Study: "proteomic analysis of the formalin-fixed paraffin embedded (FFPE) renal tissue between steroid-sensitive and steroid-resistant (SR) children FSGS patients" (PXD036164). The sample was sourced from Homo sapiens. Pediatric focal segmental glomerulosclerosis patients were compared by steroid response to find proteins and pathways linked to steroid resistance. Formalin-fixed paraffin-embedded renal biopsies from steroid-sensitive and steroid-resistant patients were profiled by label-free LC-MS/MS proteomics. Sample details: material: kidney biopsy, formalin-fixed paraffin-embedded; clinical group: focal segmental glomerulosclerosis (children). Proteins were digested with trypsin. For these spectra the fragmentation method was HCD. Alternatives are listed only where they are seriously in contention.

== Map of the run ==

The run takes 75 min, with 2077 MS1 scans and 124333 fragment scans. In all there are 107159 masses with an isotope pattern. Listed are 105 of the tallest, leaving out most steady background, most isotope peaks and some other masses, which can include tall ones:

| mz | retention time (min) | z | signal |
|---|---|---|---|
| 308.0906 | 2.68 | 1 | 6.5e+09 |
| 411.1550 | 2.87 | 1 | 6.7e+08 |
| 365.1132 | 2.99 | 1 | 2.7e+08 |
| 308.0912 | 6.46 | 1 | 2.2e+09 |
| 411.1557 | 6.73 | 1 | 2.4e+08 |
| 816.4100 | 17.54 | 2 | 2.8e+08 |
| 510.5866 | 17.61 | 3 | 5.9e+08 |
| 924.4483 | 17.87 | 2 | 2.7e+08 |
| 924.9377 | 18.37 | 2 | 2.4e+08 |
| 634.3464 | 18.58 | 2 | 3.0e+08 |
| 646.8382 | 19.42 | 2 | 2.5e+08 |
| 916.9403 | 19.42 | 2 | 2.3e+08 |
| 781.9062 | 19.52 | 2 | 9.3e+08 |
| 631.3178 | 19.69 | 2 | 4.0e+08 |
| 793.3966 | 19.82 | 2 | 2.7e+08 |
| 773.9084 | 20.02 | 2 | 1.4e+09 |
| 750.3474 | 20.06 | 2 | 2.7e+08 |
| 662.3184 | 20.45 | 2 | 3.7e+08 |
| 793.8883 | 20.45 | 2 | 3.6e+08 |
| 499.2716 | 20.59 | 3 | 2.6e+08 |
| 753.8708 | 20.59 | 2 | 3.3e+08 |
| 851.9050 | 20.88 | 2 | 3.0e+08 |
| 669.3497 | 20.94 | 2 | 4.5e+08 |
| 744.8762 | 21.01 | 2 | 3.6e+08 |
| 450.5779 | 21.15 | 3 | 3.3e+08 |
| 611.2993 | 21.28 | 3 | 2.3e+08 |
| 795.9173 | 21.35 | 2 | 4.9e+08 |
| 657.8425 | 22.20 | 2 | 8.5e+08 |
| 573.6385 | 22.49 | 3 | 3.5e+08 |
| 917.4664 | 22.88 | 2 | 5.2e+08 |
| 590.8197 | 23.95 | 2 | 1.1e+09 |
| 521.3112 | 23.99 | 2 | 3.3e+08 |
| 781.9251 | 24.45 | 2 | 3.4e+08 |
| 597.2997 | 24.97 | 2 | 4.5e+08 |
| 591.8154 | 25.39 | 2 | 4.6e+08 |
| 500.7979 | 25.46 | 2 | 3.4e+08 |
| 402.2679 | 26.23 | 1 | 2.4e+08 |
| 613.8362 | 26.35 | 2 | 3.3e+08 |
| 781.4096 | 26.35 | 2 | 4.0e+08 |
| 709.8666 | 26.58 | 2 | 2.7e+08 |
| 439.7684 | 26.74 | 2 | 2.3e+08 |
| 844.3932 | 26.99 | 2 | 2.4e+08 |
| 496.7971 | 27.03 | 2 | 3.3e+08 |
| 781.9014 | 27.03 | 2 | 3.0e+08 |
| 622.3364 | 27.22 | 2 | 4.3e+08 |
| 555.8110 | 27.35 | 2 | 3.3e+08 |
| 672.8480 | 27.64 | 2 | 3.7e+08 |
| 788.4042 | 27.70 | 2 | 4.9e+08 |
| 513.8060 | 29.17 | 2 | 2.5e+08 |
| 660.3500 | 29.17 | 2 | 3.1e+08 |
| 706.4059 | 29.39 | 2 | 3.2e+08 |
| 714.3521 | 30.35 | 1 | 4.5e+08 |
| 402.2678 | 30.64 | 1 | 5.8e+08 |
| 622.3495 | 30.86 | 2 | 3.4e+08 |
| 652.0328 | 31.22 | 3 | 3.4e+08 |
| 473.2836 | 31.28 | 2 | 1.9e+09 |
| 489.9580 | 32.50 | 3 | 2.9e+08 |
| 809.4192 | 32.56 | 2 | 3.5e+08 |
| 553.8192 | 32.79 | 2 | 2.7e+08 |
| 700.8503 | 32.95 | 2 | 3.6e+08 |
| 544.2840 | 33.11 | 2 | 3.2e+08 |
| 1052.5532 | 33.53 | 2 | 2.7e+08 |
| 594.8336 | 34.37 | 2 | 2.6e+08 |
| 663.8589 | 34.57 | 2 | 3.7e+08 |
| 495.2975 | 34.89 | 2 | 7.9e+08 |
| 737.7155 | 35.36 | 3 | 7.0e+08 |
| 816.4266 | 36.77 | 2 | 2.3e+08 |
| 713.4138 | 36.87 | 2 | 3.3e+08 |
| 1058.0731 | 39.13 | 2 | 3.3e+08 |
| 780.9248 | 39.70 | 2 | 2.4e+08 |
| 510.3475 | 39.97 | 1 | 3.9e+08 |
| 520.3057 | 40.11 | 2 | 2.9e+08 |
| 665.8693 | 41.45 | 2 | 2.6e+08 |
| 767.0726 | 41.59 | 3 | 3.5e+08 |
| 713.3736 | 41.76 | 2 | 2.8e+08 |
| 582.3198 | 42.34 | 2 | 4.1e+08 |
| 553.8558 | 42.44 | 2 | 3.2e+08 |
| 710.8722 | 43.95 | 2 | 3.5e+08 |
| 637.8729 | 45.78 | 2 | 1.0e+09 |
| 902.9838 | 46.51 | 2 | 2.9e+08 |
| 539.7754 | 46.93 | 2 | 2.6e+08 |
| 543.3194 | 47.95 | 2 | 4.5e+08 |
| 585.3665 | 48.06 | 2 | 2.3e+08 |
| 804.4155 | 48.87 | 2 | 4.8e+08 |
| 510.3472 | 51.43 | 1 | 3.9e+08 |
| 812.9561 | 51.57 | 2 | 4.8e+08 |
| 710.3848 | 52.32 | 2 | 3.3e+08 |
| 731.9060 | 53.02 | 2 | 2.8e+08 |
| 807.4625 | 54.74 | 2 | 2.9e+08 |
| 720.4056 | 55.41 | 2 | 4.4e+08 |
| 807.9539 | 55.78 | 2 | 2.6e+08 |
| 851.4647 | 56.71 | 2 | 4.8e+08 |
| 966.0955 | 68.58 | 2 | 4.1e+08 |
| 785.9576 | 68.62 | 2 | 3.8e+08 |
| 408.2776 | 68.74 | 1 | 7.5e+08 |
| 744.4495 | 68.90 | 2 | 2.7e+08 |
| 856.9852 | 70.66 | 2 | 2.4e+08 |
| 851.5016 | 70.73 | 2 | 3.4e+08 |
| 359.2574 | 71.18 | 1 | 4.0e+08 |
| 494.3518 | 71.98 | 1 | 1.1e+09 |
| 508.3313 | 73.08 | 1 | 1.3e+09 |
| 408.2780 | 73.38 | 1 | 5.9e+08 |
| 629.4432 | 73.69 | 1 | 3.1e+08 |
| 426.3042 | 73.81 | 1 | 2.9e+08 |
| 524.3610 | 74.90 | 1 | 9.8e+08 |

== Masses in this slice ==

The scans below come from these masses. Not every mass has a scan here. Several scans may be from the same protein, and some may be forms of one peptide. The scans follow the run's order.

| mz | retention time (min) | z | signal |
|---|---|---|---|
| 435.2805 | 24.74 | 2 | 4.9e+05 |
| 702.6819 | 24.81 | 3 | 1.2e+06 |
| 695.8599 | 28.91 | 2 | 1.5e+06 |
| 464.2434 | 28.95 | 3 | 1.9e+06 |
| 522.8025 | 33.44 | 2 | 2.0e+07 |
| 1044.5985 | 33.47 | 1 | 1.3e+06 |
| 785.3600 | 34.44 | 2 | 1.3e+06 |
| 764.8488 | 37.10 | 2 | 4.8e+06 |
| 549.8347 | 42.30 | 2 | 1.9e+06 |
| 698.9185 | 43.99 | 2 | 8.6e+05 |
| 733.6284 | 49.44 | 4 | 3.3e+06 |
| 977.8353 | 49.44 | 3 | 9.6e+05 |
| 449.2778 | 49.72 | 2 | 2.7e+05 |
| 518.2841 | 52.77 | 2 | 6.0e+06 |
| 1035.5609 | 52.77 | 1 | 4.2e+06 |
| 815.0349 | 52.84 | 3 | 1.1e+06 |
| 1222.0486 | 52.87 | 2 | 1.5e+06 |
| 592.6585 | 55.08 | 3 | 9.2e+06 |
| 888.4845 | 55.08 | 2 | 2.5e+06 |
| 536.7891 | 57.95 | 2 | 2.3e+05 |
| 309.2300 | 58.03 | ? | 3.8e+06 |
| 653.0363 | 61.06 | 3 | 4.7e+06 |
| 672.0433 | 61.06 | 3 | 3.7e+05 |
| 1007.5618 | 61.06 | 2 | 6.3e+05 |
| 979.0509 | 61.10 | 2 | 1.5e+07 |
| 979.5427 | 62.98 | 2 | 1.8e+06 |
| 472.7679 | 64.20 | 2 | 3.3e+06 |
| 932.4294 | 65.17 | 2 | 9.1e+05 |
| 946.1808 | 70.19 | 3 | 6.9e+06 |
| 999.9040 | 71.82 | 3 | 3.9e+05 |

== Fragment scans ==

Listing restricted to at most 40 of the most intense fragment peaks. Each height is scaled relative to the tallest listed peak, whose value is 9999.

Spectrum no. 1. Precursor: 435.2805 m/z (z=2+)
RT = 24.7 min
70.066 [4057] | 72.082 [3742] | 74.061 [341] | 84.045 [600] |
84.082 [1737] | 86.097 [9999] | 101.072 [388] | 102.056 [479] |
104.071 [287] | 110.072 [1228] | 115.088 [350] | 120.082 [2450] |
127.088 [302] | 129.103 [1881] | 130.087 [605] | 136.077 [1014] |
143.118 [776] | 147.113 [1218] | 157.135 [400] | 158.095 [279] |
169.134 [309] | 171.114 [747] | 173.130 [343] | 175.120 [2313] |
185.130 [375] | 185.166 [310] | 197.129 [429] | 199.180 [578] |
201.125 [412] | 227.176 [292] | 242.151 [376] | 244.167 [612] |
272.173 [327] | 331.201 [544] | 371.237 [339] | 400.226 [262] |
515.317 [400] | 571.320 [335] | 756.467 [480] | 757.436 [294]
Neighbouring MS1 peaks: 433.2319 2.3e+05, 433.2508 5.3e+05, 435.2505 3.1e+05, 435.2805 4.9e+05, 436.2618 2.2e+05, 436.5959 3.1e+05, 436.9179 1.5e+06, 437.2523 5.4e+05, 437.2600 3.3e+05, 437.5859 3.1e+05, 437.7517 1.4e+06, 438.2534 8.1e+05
Best hit: LGALALSPK (high, 99%)
From: Cadherin-16 (CDH16, O75309)
Fragment ions:
| m/z | ion |
|---|---|
| 70.066 | immonium P |
| 84.082 | immonium K-NH3 |
| 86.097 | immonium L/I |
| 129.103 | y1-H2O |
| 130.087 | y1-NH3 |
| 143.118 | a2 |
| 147.113 | y1 |
| 157.135 | internal AL-CO |
| 171.114 | b2 |
| 173.130 | internal LS-CO |
| 185.130 | internal AL |
| 201.125 | internal LS |
| 242.151 | b3 |
| 244.167 | y2 |
| 331.201 | y3 |
| 515.317 | y5 |
| 756.467 | y8 |

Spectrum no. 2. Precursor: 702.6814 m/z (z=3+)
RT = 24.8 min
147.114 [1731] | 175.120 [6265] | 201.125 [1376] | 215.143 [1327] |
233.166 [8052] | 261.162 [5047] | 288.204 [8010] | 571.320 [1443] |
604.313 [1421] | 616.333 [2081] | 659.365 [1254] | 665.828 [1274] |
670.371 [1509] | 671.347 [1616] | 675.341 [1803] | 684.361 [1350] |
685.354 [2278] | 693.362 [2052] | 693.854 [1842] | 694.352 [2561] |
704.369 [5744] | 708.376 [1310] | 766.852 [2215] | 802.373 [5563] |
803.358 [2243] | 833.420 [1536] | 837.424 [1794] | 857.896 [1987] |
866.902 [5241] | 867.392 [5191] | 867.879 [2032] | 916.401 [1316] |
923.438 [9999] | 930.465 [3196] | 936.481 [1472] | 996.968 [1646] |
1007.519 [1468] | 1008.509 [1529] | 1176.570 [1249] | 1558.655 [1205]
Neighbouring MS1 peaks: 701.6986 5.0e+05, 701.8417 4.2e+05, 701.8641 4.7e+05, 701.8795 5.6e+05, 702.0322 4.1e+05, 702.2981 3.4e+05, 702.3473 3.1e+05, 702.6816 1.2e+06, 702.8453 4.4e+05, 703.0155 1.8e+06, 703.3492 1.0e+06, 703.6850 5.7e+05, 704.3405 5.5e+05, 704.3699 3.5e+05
Best hit: LFLEASDRDEPGTANSDLR (high, 99%)
From: Cadherin-16 (CDH16, O75309)
Fragment ions:
| m/z | ion |
|---|---|
| 175.120 | y1 |
| 233.166 | a2 |
| 261.162 | b2 |
| 288.204 | y2 |
| 604.313 | y5 |
| 665.828 | b12^2+ |
| 675.341 | y6 |
| 766.852 | y14^2+ |
| 802.373 | y15^2+ |
| 833.420 | y8 |
| 857.896 | y16-H2O^2+ |
| 866.902 | y16^2+ |
| 923.438 | y17^2+ |
| 930.465 | y9 |
| 996.968 | y18^2+ |
| 1176.570 | b10 |

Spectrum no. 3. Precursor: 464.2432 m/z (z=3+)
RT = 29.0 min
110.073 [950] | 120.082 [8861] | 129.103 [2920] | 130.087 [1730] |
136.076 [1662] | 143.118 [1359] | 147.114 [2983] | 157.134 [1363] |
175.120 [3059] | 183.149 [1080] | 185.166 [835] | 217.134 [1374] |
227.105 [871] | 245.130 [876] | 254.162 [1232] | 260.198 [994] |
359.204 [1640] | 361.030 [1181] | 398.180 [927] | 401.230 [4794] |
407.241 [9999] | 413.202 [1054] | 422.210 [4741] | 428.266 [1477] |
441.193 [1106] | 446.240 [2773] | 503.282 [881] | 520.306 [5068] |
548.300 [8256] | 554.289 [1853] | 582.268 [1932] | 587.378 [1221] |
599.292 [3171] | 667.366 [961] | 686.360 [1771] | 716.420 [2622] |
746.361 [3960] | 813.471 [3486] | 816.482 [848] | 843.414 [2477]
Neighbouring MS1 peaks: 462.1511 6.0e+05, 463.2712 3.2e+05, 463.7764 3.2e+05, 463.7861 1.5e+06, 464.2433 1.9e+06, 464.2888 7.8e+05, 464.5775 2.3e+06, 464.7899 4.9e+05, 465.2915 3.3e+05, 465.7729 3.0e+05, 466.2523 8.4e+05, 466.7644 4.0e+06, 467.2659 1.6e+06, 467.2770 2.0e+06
Best hit: RPFFPFH(ox)SPSR (fairly high, 90%)
From: Alpha-crystallin B chain (CRYAB, P02511)
Fragment ions:
| m/z | ion |
|---|---|
| 110.073 | immonium H |
| 120.082 | immonium F |
| 175.120 | y1 |
| 217.134 | internal PF-CO |
| 245.130 | internal PF |
| 254.162 | b2 |
| 359.204 | y3 |
| 401.230 | b3 |
| 413.202 | y7-H2O^2+ |
| 422.210 | y7^2+ |
| 446.240 | y4 |
| 520.306 | a4 |
| 548.300 | b4 |
| 582.268 | y5-NH3 |
| 599.292 | y5 |
| 746.361 | y6 |
| 843.414 | y7 |

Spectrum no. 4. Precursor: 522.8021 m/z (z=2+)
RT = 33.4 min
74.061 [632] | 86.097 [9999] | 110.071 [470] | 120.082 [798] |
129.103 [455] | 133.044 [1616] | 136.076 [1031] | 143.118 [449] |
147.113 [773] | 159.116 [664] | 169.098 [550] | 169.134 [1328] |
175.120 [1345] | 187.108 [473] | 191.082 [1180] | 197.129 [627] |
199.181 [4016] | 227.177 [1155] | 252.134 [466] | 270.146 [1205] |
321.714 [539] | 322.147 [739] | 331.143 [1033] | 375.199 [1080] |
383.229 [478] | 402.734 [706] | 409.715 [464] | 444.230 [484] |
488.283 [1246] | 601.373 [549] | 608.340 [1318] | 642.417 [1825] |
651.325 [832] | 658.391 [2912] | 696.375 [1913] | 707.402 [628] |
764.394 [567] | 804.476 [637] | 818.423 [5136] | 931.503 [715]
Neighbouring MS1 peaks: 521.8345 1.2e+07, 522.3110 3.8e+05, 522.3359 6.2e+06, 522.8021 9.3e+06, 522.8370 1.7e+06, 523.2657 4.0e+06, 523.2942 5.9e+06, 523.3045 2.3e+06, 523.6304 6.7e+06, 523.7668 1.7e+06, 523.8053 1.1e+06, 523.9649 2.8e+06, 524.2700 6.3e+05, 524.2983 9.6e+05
Best hit: LLC(cam)GLLAER (high, 99%)
From: Macrophage migration inhibitory factor (MIF, P14174)
Fragment ions:
| m/z | ion |
|---|---|
| 86.097 | immonium L/I |
| 133.044 | immonium C(cam) |
| 175.120 | y1 |
| 199.181 | a2 |
| 227.177 | b2 |
| 331.143 | internal LC(cam)G |
| 375.199 | y3 |
| 409.715 | y7^2+ |
| 444.230 | b4 |
| 488.283 | y4 |
| 601.373 | y5 |
| 658.391 | y6 |
| 818.423 | y7 |
| 931.503 | y8 |

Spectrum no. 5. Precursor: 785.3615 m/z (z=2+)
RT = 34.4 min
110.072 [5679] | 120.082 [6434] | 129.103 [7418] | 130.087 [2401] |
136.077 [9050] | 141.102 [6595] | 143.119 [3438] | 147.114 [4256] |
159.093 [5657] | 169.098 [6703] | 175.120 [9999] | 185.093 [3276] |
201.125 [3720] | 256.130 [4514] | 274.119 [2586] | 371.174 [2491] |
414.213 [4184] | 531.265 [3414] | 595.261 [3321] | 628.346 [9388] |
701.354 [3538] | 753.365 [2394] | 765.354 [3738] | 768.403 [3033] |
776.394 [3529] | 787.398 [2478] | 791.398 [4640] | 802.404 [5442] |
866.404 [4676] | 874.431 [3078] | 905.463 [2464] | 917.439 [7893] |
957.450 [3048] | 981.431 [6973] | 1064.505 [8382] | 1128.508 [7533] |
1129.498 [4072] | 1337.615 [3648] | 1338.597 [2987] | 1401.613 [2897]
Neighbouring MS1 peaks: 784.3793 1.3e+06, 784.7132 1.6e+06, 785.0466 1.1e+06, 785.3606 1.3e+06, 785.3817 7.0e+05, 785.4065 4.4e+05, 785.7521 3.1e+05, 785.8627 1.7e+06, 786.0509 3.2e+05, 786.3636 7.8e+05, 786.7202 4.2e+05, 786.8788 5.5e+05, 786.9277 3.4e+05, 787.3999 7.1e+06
Best hit: APSWFDTGLSE(cam)M(ox)R (medium, 75%); none of these (very low, 25%)
From: Alpha-crystallin B chain (CRYAB, P02511), if the peptide is right
Fragment ions:
| m/z | ion |
|---|---|
| 120.082 | immonium F |
| 141.102 | a2 |
| 159.093 | immonium W |
| 169.098 | b2 |
| 175.120 | y1 |
| 256.130 | b3 |
| 371.174 | internal PSW |
| 595.261 | y4 |
| 701.354 | y6-CH4SO |
| 765.354 | y6 |
| 802.404 | y7-CH4SO |
| 866.404 | y7 |
| 917.439 | y8-CH4SO |
| 957.450 | b9-H2O |
| 981.431 | y8 |
| 1064.505 | y9-CH4SO |
| 1128.508 | y9 |
| 1337.615 | y11-CH4SO |
| 1401.613 | y11 |

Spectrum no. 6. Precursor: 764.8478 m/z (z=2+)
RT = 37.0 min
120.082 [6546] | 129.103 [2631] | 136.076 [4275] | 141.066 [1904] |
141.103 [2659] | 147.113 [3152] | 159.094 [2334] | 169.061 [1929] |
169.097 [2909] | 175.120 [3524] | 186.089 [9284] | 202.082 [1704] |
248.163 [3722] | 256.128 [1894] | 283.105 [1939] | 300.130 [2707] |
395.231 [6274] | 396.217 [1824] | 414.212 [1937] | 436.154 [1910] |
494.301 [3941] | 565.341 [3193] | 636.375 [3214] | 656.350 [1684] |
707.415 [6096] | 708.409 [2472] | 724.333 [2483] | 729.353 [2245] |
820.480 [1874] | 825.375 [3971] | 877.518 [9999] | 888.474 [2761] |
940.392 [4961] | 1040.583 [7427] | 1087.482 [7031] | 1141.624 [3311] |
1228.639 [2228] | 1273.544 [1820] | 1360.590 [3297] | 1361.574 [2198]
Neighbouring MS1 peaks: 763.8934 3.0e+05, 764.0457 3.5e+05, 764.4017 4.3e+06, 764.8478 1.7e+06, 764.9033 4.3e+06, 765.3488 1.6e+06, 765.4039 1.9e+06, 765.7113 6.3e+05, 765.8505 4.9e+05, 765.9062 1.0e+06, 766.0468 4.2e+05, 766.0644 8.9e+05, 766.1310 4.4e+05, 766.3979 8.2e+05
Best hit: APSWFDTGLSEM(diox)R (fairly high, 85%); none of these (very low, 15%)
From: Alpha-crystallin B chain (CRYAB, P02511)
Fragment ions:
| m/z | ion |
|---|---|
| 120.082 | immonium F |
| 141.103 | a2 |
| 159.094 | immonium W |
| 169.097 | b2 |
| 175.120 | y1 |
| 256.128 | b3 |
| 724.333 | y6 |
| 825.375 | y7 |
| 940.392 | y8 |
| 1087.482 | y9 |
| 1273.544 | y10 |
| 1360.590 | y11 |

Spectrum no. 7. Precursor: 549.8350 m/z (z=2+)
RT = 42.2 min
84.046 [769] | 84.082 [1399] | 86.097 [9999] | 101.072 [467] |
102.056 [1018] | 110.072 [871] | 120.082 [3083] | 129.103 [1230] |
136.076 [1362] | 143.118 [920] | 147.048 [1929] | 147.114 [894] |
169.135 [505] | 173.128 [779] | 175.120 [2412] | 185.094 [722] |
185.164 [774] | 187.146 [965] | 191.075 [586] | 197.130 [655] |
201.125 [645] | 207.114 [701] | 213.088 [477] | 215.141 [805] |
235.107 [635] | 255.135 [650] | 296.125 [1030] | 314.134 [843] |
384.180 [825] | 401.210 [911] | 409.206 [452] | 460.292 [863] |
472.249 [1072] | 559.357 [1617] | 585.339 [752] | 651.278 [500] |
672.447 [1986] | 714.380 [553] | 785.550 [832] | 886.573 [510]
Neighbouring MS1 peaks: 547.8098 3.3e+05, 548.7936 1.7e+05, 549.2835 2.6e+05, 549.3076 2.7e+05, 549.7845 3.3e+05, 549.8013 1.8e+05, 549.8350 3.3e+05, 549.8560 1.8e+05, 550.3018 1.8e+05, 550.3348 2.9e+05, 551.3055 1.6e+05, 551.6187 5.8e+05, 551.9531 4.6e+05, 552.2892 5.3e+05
Best hit: DPTLLVSVVR (high, 99%)
From: Exocyst complex component 3 (EXOC3, O60645)
Fragment ions:
| m/z | ion |
|---|---|
| 86.097 | immonium L/I |
| 175.120 | y1 |
| 185.094 | a2 |
| 187.146 | internal TL-CO |
| 197.130 | internal TL-H2O |
| 213.088 | b2 |
| 215.141 | internal TL |
| 296.125 | b3-H2O |
| 314.134 | b3 |
| 409.206 | b4-H2O |
| 460.292 | y4 |
| 559.357 | y5 |
| 672.447 | y6 |
| 886.573 | y8 |

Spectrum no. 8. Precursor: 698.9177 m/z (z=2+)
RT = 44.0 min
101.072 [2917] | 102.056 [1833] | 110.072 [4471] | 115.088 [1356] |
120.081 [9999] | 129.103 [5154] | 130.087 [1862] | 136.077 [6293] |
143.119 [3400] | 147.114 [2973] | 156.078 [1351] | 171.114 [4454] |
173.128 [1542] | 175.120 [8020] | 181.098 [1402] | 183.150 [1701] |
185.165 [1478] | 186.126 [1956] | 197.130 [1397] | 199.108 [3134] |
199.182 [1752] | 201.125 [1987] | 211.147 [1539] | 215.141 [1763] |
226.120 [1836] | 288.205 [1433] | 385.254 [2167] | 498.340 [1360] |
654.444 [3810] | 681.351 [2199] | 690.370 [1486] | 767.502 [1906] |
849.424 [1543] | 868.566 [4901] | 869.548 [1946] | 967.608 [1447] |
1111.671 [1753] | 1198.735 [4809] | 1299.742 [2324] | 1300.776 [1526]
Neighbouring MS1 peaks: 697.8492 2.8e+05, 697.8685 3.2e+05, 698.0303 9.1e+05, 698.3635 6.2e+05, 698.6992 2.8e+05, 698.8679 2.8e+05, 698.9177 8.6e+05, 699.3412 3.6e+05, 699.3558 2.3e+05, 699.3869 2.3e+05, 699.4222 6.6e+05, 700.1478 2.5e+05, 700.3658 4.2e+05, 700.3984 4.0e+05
Best hit: PTSGSVTLGVLPLR (high, 99%)
From: Cadherin-16 (CDH16, O75309)
Fragment ions:
| m/z | ion |
|---|---|
| 171.114 | a2 |
| 175.120 | y1 |
| 181.098 | b2-H2O |
| 199.108 | b2 |
| 288.205 | y2 |
| 385.254 | y3 |
| 498.340 | y4 |
| 767.502 | y7 |
| 868.566 | y8 |
| 1111.671 | y11 |
| 1198.735 | y12 |
| 1299.742 | y13 |

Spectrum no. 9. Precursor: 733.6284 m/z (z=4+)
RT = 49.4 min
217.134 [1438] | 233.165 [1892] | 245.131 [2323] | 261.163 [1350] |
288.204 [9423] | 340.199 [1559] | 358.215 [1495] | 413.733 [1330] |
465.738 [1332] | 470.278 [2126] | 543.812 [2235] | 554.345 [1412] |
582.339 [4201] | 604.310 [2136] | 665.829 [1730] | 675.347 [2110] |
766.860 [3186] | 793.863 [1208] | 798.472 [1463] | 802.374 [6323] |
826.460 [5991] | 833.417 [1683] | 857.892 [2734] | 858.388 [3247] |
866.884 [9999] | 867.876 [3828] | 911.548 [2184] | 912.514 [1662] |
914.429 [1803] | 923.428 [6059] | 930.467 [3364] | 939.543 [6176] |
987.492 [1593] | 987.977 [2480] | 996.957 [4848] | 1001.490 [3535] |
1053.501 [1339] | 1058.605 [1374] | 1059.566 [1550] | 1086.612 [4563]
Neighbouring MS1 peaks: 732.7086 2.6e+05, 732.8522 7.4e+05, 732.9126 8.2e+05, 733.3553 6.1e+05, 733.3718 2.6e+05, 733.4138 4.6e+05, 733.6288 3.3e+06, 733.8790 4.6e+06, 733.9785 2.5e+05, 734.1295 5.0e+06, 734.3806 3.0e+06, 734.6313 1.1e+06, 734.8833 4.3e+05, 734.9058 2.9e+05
Compared with scan 2, the neutral mass is about 825.46 Da heavier. Recurring here: that scan's y6, y8, y9, y14^2+, y15^2+, y16^2+, y17^2+ and y18^2+. Shifted by that mass: scan 2's b2 to 1086.612 (b10 here).
Best hit: GTRPGIPFLFLEASDRDEPGTANSDLR (high, 99%)
From: Cadherin-16 (CDH16, O75309)
Fragment ions:
| m/z | ion |
|---|---|
| 217.134 | internal PF-CO |
| 233.165 | internal FL-CO |
| 245.131 | internal PF |
| 261.163 | internal FL |
| 288.204 | y2 |
| 340.199 | b7^2+ |
| 358.215 | internal IPF |
| 413.733 | b8^2+ |
| 465.738 | y9^2+ |
| 470.278 | b9^2+ |
| 543.812 | b10^2+ |
| 554.345 | a6 |
| 582.339 | b6 |
| 604.310 | y5 |
| 665.829 | y12^2+ |
| 675.347 | y6 |
| 766.860 | y14^2+ |
| 793.863 | y15-NH3^2+ |
| 802.374 | y15^2+ |
| 826.460 | b8 |
| 833.417 | y8 |
| 857.892 | y16-H2O^2+ |
| 858.388 | y16-NH3^2+ |
| 866.884 | y16^2+ |
| 911.548 | a9 |
| 914.429 | y17-H2O^2+ |
| 923.428 | y17^2+ |
| 930.467 | y9 |
| 939.543 | b9 |
| 987.977 | y18-H2O^2+ |
| 996.957 | y18^2+ |
| 1053.501 | y19^2+ |
| 1086.612 | b10 |

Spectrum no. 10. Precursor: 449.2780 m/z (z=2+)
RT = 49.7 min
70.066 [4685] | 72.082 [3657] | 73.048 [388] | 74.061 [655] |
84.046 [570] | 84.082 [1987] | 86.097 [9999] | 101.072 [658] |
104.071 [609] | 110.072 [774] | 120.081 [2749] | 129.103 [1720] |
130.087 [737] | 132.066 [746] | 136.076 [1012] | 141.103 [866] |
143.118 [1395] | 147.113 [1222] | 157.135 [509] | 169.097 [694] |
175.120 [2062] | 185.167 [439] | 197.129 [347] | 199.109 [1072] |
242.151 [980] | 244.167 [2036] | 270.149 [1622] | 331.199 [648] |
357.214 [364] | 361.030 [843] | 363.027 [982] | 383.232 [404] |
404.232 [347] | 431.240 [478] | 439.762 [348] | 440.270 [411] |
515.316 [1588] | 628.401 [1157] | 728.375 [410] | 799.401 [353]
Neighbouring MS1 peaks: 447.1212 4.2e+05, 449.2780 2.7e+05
Compared with scan 1, this peptide measures about 28.00 Da heavier. The peaks in common include scan 1's y1, y2, y3 and y5. Shifted by that mass: that scan's b2 to 199.109, b3 to 270.149.
Best hit: (fo)-LGALALSPK (fairly high, 90%)
From: Cadherin-16 (CDH16, O75309)
Fragment ions:
| m/z | ion |
|---|---|
| 70.066 | immonium P |
| 84.082 | immonium K-NH3 |
| 86.097 | immonium L/I |
| 129.103 | y1-H2O |
| 130.087 | y1-NH3 |
| 147.113 | y1 |
| 199.109 | b2 |
| 242.151 | a3 |
| 244.167 | y2 |
| 270.149 | b3 |
| 331.199 | y3 |
| 383.232 | b4 |
| 440.270 | precursor-H2O^2+ |
| 515.316 | y5 |
| 628.401 | y6 |

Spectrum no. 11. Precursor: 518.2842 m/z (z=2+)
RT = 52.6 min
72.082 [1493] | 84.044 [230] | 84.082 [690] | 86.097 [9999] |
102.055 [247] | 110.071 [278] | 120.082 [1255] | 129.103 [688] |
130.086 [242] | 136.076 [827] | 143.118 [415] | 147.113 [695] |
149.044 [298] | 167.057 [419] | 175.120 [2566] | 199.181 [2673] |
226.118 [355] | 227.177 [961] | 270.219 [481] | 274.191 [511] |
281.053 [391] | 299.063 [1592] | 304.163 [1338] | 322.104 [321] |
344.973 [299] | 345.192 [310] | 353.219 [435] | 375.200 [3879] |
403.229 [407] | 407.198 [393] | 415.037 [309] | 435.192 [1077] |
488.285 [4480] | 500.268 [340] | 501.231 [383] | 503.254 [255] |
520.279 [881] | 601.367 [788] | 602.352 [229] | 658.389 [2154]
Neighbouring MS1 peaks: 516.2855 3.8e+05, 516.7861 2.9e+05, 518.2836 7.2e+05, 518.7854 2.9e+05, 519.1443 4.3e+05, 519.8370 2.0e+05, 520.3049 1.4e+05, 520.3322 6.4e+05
Compared with scan 4, this peptide measures about 9.04 Da lighter. Recurring here: scan 4's b2, y1, y3, y4, y5 and y6. Shifted by that mass: scan 4's b4 to 435.192.
Best hit: LLC(triox)GLLAER (fairly high, 90%)
From: Macrophage migration inhibitory factor (MIF, P14174)
Fragment ions:
| m/z | ion |
|---|---|
| 84.044 | immonium E-H2O |
| 86.097 | immonium L/I |
| 102.055 | immonium E |
| 175.120 | y1 |
| 199.181 | a2 |
| 227.177 | b2 |
| 304.163 | y2 |
| 375.200 | y3 |
| 407.198 | a4 |
| 435.192 | b4 |
| 488.285 | y4 |
| 601.367 | y5 |
| 658.389 | y6 |

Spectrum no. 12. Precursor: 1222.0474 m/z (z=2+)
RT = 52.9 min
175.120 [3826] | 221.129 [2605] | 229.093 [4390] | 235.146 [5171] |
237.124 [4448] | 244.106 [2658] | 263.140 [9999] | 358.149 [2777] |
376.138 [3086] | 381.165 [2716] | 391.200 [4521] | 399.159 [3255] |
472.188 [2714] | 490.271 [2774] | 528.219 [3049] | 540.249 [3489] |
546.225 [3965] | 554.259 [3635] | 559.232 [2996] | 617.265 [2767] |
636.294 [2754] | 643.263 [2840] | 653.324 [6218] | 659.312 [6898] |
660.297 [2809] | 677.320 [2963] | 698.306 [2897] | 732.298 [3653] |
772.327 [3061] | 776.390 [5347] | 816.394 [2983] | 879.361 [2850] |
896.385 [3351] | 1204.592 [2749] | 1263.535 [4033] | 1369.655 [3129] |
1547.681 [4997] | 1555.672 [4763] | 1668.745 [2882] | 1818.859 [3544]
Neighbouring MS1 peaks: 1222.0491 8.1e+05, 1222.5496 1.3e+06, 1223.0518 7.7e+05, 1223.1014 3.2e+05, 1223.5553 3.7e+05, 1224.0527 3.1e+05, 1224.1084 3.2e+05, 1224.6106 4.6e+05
Best hit: VYINYYDM(ox)NAANVGWNNSTFA (fairly high, 90%)
From: Macrophage migration inhibitory factor (MIF, P14174)
Fragment ions:
| m/z | ion |
|---|---|
| 235.146 | a2 |
| 237.124 | y2 |
| 263.140 | b2 |
| 358.149 | internal GWN |
| 391.200 | internal YIN |
| 490.271 | b4 |
| 554.259 | internal YINY |
| 636.294 | b5-NH3 |
| 653.324 | b5 |
| 816.394 | b6 |
| 879.361 | y8-NH3 |
| 896.385 | y8 |
| 1263.535 | b10 |
| 1547.681 | b13 |

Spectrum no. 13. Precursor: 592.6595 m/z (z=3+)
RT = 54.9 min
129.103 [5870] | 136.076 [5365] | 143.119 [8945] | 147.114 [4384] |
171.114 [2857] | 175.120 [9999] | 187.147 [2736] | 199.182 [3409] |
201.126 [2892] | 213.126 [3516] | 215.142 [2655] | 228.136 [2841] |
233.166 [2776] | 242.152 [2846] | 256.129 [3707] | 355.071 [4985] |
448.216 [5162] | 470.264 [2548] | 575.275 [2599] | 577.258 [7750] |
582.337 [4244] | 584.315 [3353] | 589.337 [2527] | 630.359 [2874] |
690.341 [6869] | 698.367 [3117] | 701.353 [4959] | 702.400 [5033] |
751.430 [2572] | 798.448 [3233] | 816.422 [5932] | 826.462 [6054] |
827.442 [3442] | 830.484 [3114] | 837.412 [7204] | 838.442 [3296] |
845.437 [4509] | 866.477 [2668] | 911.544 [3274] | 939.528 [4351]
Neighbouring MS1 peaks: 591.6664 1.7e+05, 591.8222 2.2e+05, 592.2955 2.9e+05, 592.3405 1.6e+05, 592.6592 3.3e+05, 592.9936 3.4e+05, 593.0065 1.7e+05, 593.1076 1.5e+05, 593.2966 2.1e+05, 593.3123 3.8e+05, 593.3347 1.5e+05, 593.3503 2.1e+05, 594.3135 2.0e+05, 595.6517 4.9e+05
Best hit: GTRPGIPFLFLEASDR (fairly high, 90%)
From: Cadherin-16 (CDH16, O75309)
Fragment ions:
| m/z | ion |
|---|---|
| 175.120 | y1 |
| 448.216 | y4 |
| 577.258 | y5 |
| 582.337 | b6 |
| 690.341 | y6 |
| 826.462 | b8 |
| 837.412 | y7 |

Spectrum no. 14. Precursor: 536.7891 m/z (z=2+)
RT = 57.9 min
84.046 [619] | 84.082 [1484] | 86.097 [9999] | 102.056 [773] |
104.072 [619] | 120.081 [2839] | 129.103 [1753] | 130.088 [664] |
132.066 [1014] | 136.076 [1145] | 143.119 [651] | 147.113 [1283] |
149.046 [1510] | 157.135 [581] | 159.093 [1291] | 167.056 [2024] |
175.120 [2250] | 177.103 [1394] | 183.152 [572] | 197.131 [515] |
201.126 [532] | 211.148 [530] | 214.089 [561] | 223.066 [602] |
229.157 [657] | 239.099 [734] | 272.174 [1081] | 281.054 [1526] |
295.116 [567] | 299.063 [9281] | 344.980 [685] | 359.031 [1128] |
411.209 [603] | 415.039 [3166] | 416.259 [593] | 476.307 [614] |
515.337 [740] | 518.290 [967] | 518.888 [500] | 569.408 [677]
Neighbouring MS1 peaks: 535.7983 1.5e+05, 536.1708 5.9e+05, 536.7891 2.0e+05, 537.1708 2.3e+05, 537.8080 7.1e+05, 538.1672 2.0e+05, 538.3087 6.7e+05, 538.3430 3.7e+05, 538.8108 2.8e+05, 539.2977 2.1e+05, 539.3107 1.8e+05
Best hit: (pyro)-QLWM(ox)VLQR (high, 98%)
From: Exocyst complex component 3 (EXOC3, O60645)
Fragment ions:
| m/z | ion |
|---|---|
| 84.046 | a1 |
| 86.097 | immonium L/I |
| 159.093 | immonium W |
| 175.120 | y1 |
| 197.131 | a2 |
| 411.209 | b3 |
| 416.259 | y3 |
| 515.337 | y4 |

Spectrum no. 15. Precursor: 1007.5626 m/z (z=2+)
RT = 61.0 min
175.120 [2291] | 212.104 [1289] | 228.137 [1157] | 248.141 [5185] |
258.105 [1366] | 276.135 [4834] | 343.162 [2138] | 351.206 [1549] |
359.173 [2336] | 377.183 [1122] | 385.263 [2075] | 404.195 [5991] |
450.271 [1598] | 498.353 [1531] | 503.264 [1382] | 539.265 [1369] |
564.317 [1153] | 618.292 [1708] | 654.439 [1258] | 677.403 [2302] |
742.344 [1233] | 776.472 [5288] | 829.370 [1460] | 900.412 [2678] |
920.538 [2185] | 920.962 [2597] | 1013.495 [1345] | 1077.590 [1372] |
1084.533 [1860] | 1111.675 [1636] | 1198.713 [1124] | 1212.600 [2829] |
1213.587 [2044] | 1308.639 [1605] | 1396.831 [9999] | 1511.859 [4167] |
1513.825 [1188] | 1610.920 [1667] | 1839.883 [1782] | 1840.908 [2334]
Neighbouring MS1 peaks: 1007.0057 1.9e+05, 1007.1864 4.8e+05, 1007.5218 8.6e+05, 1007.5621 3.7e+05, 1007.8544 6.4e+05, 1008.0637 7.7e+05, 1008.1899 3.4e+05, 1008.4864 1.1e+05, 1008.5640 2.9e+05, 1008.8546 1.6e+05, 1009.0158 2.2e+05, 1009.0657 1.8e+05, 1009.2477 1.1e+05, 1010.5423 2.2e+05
Against scan 8, the neutral mass is about 617.29 Da heavier. Shared peaks include that scan's y1, y3, y4, y11 and y12.
Best hit: (cam)-AFQVDPTSGSVTLGVLPLR (medium, 70%); none of these (very low, 30%)
From: Cadherin-16 (CDH16, O75309), if the peptide is right
Fragment ions:
| m/z | ion |
|---|---|
| 175.120 | y1 |
| 228.137 | internal QV |
| 248.141 | a2 |
| 276.135 | b2 |
| 343.162 | internal QVD |
| 385.263 | y3 |
| 404.195 | b3 |
| 498.353 | y4 |
| 503.264 | b4 |
| 618.292 | b5 |
| 654.439 | y6 |
| 1111.675 | y11 |
| 1198.713 | y12 |
| 1396.831 | y14 |
| 1511.859 | y15 |
| 1610.920 | y16 |

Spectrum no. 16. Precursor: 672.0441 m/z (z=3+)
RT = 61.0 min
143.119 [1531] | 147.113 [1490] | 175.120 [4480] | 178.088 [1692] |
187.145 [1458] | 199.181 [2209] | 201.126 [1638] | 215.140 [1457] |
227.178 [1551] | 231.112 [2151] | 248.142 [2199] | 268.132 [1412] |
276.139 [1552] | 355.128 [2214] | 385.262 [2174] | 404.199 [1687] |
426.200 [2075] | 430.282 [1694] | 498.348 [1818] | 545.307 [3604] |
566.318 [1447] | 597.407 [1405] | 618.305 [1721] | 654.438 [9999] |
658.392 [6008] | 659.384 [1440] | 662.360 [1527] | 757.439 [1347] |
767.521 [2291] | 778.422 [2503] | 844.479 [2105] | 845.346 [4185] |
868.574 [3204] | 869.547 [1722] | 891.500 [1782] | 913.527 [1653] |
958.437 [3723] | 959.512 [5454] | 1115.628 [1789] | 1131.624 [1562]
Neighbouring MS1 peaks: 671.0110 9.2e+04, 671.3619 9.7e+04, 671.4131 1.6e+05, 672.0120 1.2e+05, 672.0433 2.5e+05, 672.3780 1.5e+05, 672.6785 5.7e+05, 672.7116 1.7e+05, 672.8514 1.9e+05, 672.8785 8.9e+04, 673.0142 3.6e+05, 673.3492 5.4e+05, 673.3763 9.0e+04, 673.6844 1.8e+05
Relative to scan 8, the neutral mass is about 617.29 Da heavier. The peaks in common include that scan's y1, y3, y4 and y8.
Best hit: (cam)-AFQVDPTSGSVTLGVLPLR (medium, 70%); none of these (very low, 30%)
From: Cadherin-16 (CDH16, O75309), if the peptide is right
Fragment ions:
| m/z | ion |
|---|---|
| 175.120 | y1 |
| 248.142 | a2 |
| 276.139 | b2 |
| 385.262 | y3 |
| 404.199 | b3 |
| 498.348 | y4 |
| 618.305 | b5 |
| 654.438 | y6 |
| 767.521 | y7 |
| 868.574 | y8 |

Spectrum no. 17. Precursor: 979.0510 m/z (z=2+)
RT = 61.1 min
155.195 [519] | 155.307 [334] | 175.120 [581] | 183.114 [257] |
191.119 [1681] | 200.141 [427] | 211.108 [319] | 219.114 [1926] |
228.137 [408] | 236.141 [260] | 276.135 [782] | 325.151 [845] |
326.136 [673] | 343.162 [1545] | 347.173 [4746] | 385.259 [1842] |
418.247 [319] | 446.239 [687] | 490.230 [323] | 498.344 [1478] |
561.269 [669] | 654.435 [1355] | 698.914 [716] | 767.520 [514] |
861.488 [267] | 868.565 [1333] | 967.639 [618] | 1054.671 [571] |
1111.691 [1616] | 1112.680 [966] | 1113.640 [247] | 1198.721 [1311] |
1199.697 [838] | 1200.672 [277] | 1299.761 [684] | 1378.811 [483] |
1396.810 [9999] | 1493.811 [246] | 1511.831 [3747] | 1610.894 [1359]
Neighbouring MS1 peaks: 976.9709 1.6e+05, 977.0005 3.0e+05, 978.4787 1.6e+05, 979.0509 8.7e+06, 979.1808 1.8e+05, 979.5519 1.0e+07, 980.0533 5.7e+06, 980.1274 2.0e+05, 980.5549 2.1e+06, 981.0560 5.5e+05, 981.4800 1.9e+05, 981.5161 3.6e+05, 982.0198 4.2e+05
Relative to scan 8, this peptide measures about 560.27 Da heavier. Shared peaks include that scan's y1, y3, y4, y8, y11, y12 and y13.
Best hit: AFQVDPTSGSVTLGVLPLR (high, 99%)
From: Cadherin-16 (CDH16, O75309)
Fragment ions:
| m/z | ion |
|---|---|
| 175.120 | y1 |
| 191.119 | a2 |
| 200.141 | internal QV-CO |
| 219.114 | b2 |
| 228.137 | internal QV |
| 276.135 | internal FQ |
| 343.162 | internal QVD |
| 347.173 | b3 |
| 385.259 | y3 |
| 418.247 | a4 |
| 446.239 | b4 |
| 490.230 | internal FQVD |
| 498.344 | y4 |
| 561.269 | b5 |
| 654.435 | y6 |
| 698.914 | y14^2+ |
| 767.520 | y7 |
| 861.488 | y17-NH3^2+ |
| 868.565 | y8 |
| 967.639 | y9 |
| 1054.671 | y10 |
| 1111.691 | y11 |
| 1198.721 | y12 |
| 1299.761 | y13 |
| 1378.811 | y14-H2O |
| 1396.810 | y14 |
| 1511.831 | y15 |
| 1610.894 | y16 |

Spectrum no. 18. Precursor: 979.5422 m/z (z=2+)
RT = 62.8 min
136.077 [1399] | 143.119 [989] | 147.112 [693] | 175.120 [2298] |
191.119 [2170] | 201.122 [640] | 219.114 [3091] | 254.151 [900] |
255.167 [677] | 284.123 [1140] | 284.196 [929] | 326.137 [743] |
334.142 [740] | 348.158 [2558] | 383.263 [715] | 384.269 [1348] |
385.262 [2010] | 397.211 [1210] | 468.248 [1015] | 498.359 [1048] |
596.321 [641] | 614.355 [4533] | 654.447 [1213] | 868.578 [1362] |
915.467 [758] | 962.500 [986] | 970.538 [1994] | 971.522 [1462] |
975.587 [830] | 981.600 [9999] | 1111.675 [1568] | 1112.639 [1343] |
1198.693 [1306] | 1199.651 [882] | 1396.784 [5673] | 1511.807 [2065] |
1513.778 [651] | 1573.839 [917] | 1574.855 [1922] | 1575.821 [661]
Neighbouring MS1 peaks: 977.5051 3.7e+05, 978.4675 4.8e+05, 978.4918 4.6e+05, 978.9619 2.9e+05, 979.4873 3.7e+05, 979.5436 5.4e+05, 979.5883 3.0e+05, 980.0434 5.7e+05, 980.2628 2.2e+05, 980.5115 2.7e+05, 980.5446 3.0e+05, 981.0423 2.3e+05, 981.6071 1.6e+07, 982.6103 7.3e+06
Compared with scan 17, this peptide measures about 0.98 Da heavier. Recurring here: scan 17's b2, y1, y3, y6, y8 and y11. Shifted by that mass: that scan's b3 to 348.158.
Best hit: AFQ(deam)VDPTSGSVTLGVLPLR (medium, 75%); none of these (very low, 25%)
From: Cadherin-16 (CDH16, O75309), if the peptide is right
Fragment ions:
| m/z | ion |
|---|---|
| 175.120 | y1 |
| 191.119 | a2 |
| 219.114 | b2 |
| 348.158 | b3 |
| 385.262 | y3 |
| 654.447 | y6 |
| 868.578 | y8 |
| 970.538 | precursor-H2O^2+ |
| 1111.675 | y11 |
| 1198.693 | y12 |
| 1573.839 | b16 |

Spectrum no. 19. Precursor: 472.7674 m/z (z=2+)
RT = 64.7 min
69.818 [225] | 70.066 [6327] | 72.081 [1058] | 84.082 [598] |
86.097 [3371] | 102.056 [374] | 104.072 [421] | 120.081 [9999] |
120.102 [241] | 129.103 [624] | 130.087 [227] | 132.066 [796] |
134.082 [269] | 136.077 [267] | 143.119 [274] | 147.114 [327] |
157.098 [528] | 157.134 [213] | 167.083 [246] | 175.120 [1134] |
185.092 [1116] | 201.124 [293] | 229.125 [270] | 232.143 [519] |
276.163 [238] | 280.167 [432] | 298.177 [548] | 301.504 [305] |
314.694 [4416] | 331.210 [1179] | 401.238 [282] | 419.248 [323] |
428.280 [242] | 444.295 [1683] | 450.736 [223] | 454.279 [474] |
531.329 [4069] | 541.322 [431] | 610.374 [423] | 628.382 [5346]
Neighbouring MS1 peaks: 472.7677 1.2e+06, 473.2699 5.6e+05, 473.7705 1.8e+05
Best hit: none found

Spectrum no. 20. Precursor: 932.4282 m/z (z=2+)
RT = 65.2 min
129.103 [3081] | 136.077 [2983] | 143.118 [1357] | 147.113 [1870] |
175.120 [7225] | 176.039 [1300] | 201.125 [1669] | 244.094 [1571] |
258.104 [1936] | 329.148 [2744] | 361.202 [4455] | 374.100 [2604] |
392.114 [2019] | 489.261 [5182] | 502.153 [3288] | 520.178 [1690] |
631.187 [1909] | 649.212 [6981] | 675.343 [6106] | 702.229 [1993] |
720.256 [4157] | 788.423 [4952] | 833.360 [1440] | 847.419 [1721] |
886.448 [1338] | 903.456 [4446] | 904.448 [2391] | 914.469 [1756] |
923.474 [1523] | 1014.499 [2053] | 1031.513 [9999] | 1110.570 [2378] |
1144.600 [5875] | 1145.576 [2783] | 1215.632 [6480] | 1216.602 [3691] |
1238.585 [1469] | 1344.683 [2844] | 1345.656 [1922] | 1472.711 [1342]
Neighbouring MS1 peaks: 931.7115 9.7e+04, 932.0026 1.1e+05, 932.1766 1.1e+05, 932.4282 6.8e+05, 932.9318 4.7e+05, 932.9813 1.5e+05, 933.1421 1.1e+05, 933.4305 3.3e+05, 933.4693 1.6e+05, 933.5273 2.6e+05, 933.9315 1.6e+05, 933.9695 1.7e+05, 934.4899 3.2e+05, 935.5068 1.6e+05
Best hit: (fo)-M(ox)TDQEAIQDLWQWR (fairly high, 90%)
From: Nucleophosmin (NPM1, P06748)
Fragment ions:
| m/z | ion |
|---|---|
| 175.120 | y1 |
| 176.039 | b1 |
| 244.094 | internal DQ |
| 329.148 | internal QEA |
| 361.202 | y2 |
| 374.100 | b3-H2O |
| 392.114 | b3 |
| 489.261 | y3 |
| 520.178 | b4 |
| 649.212 | b5 |
| 675.343 | y4 |
| 720.256 | b6 |
| 788.423 | y5 |
| 903.456 | y6 |
| 1014.499 | y7-NH3 |
| 1031.513 | y7 |
| 1144.600 | y8 |
| 1215.632 | y9 |
| 1344.683 | y10 |

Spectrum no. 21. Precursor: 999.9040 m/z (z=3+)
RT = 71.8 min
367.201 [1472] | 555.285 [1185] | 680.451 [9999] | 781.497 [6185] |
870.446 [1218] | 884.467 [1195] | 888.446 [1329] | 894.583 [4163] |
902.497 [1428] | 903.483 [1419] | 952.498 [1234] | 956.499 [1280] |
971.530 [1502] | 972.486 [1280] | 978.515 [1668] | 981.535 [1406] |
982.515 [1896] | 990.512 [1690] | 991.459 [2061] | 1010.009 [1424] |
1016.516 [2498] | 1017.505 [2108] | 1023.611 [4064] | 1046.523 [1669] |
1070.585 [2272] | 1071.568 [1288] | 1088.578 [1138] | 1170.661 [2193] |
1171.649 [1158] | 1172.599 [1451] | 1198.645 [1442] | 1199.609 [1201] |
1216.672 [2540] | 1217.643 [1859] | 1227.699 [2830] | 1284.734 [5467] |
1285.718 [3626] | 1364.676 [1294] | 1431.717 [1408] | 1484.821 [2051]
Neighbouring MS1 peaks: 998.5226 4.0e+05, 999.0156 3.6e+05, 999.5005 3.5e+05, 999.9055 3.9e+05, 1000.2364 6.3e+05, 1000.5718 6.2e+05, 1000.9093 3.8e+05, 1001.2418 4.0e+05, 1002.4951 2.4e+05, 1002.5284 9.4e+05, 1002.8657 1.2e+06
Best hit: VTLATLK(fo)M(ox)SVQPTVSLGGFEITPPVVLR (very low, 25%); (fo)-VTLATLKM(ox)SVQPTVSLGGFEITPPVVLR (very low, 10%); none of these (medium, 65%)
Positional isomers that this scan does not fully resolve.
From: Nucleophosmin (NPM1, P06748), if the peptide is right
Fragment ions (first sequence):
| m/z | ion |
|---|---|
| 680.451 | y6 |
| 781.497 | y7 |
| 894.583 | y8 |
| 902.497 | b8 |
| 971.530 | b9-H2O |
| 1023.611 | y9 |
| 1070.585 | b10-H2O |
| 1071.568 | b10-NH3 |
| 1198.645 | b11-H2O |
| 1199.609 | b23-NH3^2+ |
| 1216.672 | b11 |
| 1227.699 | y11 |
| 1284.734 | y12 |
| 1484.821 | y14 |

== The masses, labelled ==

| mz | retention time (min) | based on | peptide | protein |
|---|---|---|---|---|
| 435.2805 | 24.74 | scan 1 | LGALALSPK | CDH16 |
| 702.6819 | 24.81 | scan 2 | LFLEASDRDEPGTANSDLR | CDH16 |
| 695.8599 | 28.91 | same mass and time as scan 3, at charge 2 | RPFFPFH(ox)SPSR | CRYAB |
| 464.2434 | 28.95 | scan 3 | RPFFPFH(ox)SPSR | CRYAB |
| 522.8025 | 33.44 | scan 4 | LLC(cam)GLLAER | MIF |
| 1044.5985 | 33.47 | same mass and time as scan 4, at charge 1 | LLC(cam)GLLAER | MIF |
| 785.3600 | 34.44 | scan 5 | APSWFDTGLSE(cam)M(ox)R (uncertain) | CRYAB, if the peptide is right |
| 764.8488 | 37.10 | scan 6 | APSWFDTGLSEM(diox)R | CRYAB |
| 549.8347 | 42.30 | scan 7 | DPTLLVSVVR | EXOC3 |
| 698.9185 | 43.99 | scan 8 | PTSGSVTLGVLPLR | CDH16 |
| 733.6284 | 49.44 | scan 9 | GTRPGIPFLFLEASDRDEPGTANSDLR | CDH16 |
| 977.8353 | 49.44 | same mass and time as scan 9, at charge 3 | GTRPGIPFLFLEASDRDEPGTANSDLR | CDH16 |
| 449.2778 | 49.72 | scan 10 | (fo)-LGALALSPK | CDH16 |
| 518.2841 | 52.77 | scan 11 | LLC(triox)GLLAER | MIF |
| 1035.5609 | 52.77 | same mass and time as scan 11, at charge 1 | LLC(triox)GLLAER | MIF |
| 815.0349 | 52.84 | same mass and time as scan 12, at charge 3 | VYINYYDM(ox)NAANVGWNNSTFA | MIF |
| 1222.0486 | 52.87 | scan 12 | VYINYYDM(ox)NAANVGWNNSTFA | MIF |
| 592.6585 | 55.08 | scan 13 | GTRPGIPFLFLEASDR | CDH16 |
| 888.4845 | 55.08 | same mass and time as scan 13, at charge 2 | GTRPGIPFLFLEASDR | CDH16 |
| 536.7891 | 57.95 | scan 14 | (pyro)-QLWM(ox)VLQR | EXOC3 |
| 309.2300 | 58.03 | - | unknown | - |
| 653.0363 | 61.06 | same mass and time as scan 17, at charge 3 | AFQVDPTSGSVTLGVLPLR | CDH16 |
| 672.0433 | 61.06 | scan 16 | (cam)-AFQVDPTSGSVTLGVLPLR (uncertain) | CDH16, if the peptide is right |
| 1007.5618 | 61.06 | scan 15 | (cam)-AFQVDPTSGSVTLGVLPLR (uncertain) | CDH16, if the peptide is right |
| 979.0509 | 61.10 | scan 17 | AFQVDPTSGSVTLGVLPLR | CDH16 |
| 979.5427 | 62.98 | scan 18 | AFQ(deam)VDPTSGSVTLGVLPLR (uncertain) | CDH16, if the peptide is right |
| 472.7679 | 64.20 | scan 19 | unknown | - |
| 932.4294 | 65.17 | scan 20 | (fo)-M(ox)TDQEAIQDLWQWR | NPM1 |
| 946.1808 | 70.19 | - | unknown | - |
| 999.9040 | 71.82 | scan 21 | VTLATLK(fo)M(ox)SVQPTVSLGGFEITPPVVLR (only a guess) | NPM1, if the peptide is right |

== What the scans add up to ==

- Scans 1, 2, 8, 9, 10, 13 and 17: 6 peptides of Cadherin-16 (CDH16, O75309). These scans cover residues 138-164, 186-194 and 390-408 of its 829 residues. Scans 15, 16 and 18 may belong here too.
- Scans 3 and 6: 2 peptides of Alpha-crystallin B chain (CRYAB, P02511). These scans cover residues 12-22 and 57-69 of its 175 residues. Scan 5 may belong here too.
- Scans 4, 11 and 12: 2 peptides of Macrophage migration inhibitory factor (MIF, P14174). These scans cover residues 79-87 and 95-115 of its 115 residues.
- Scans 7 and 14: 2 peptides of Exocyst complex component 3 (EXOC3, O60645). These scans cover residues 190-197 and 205-214 of its 745 residues.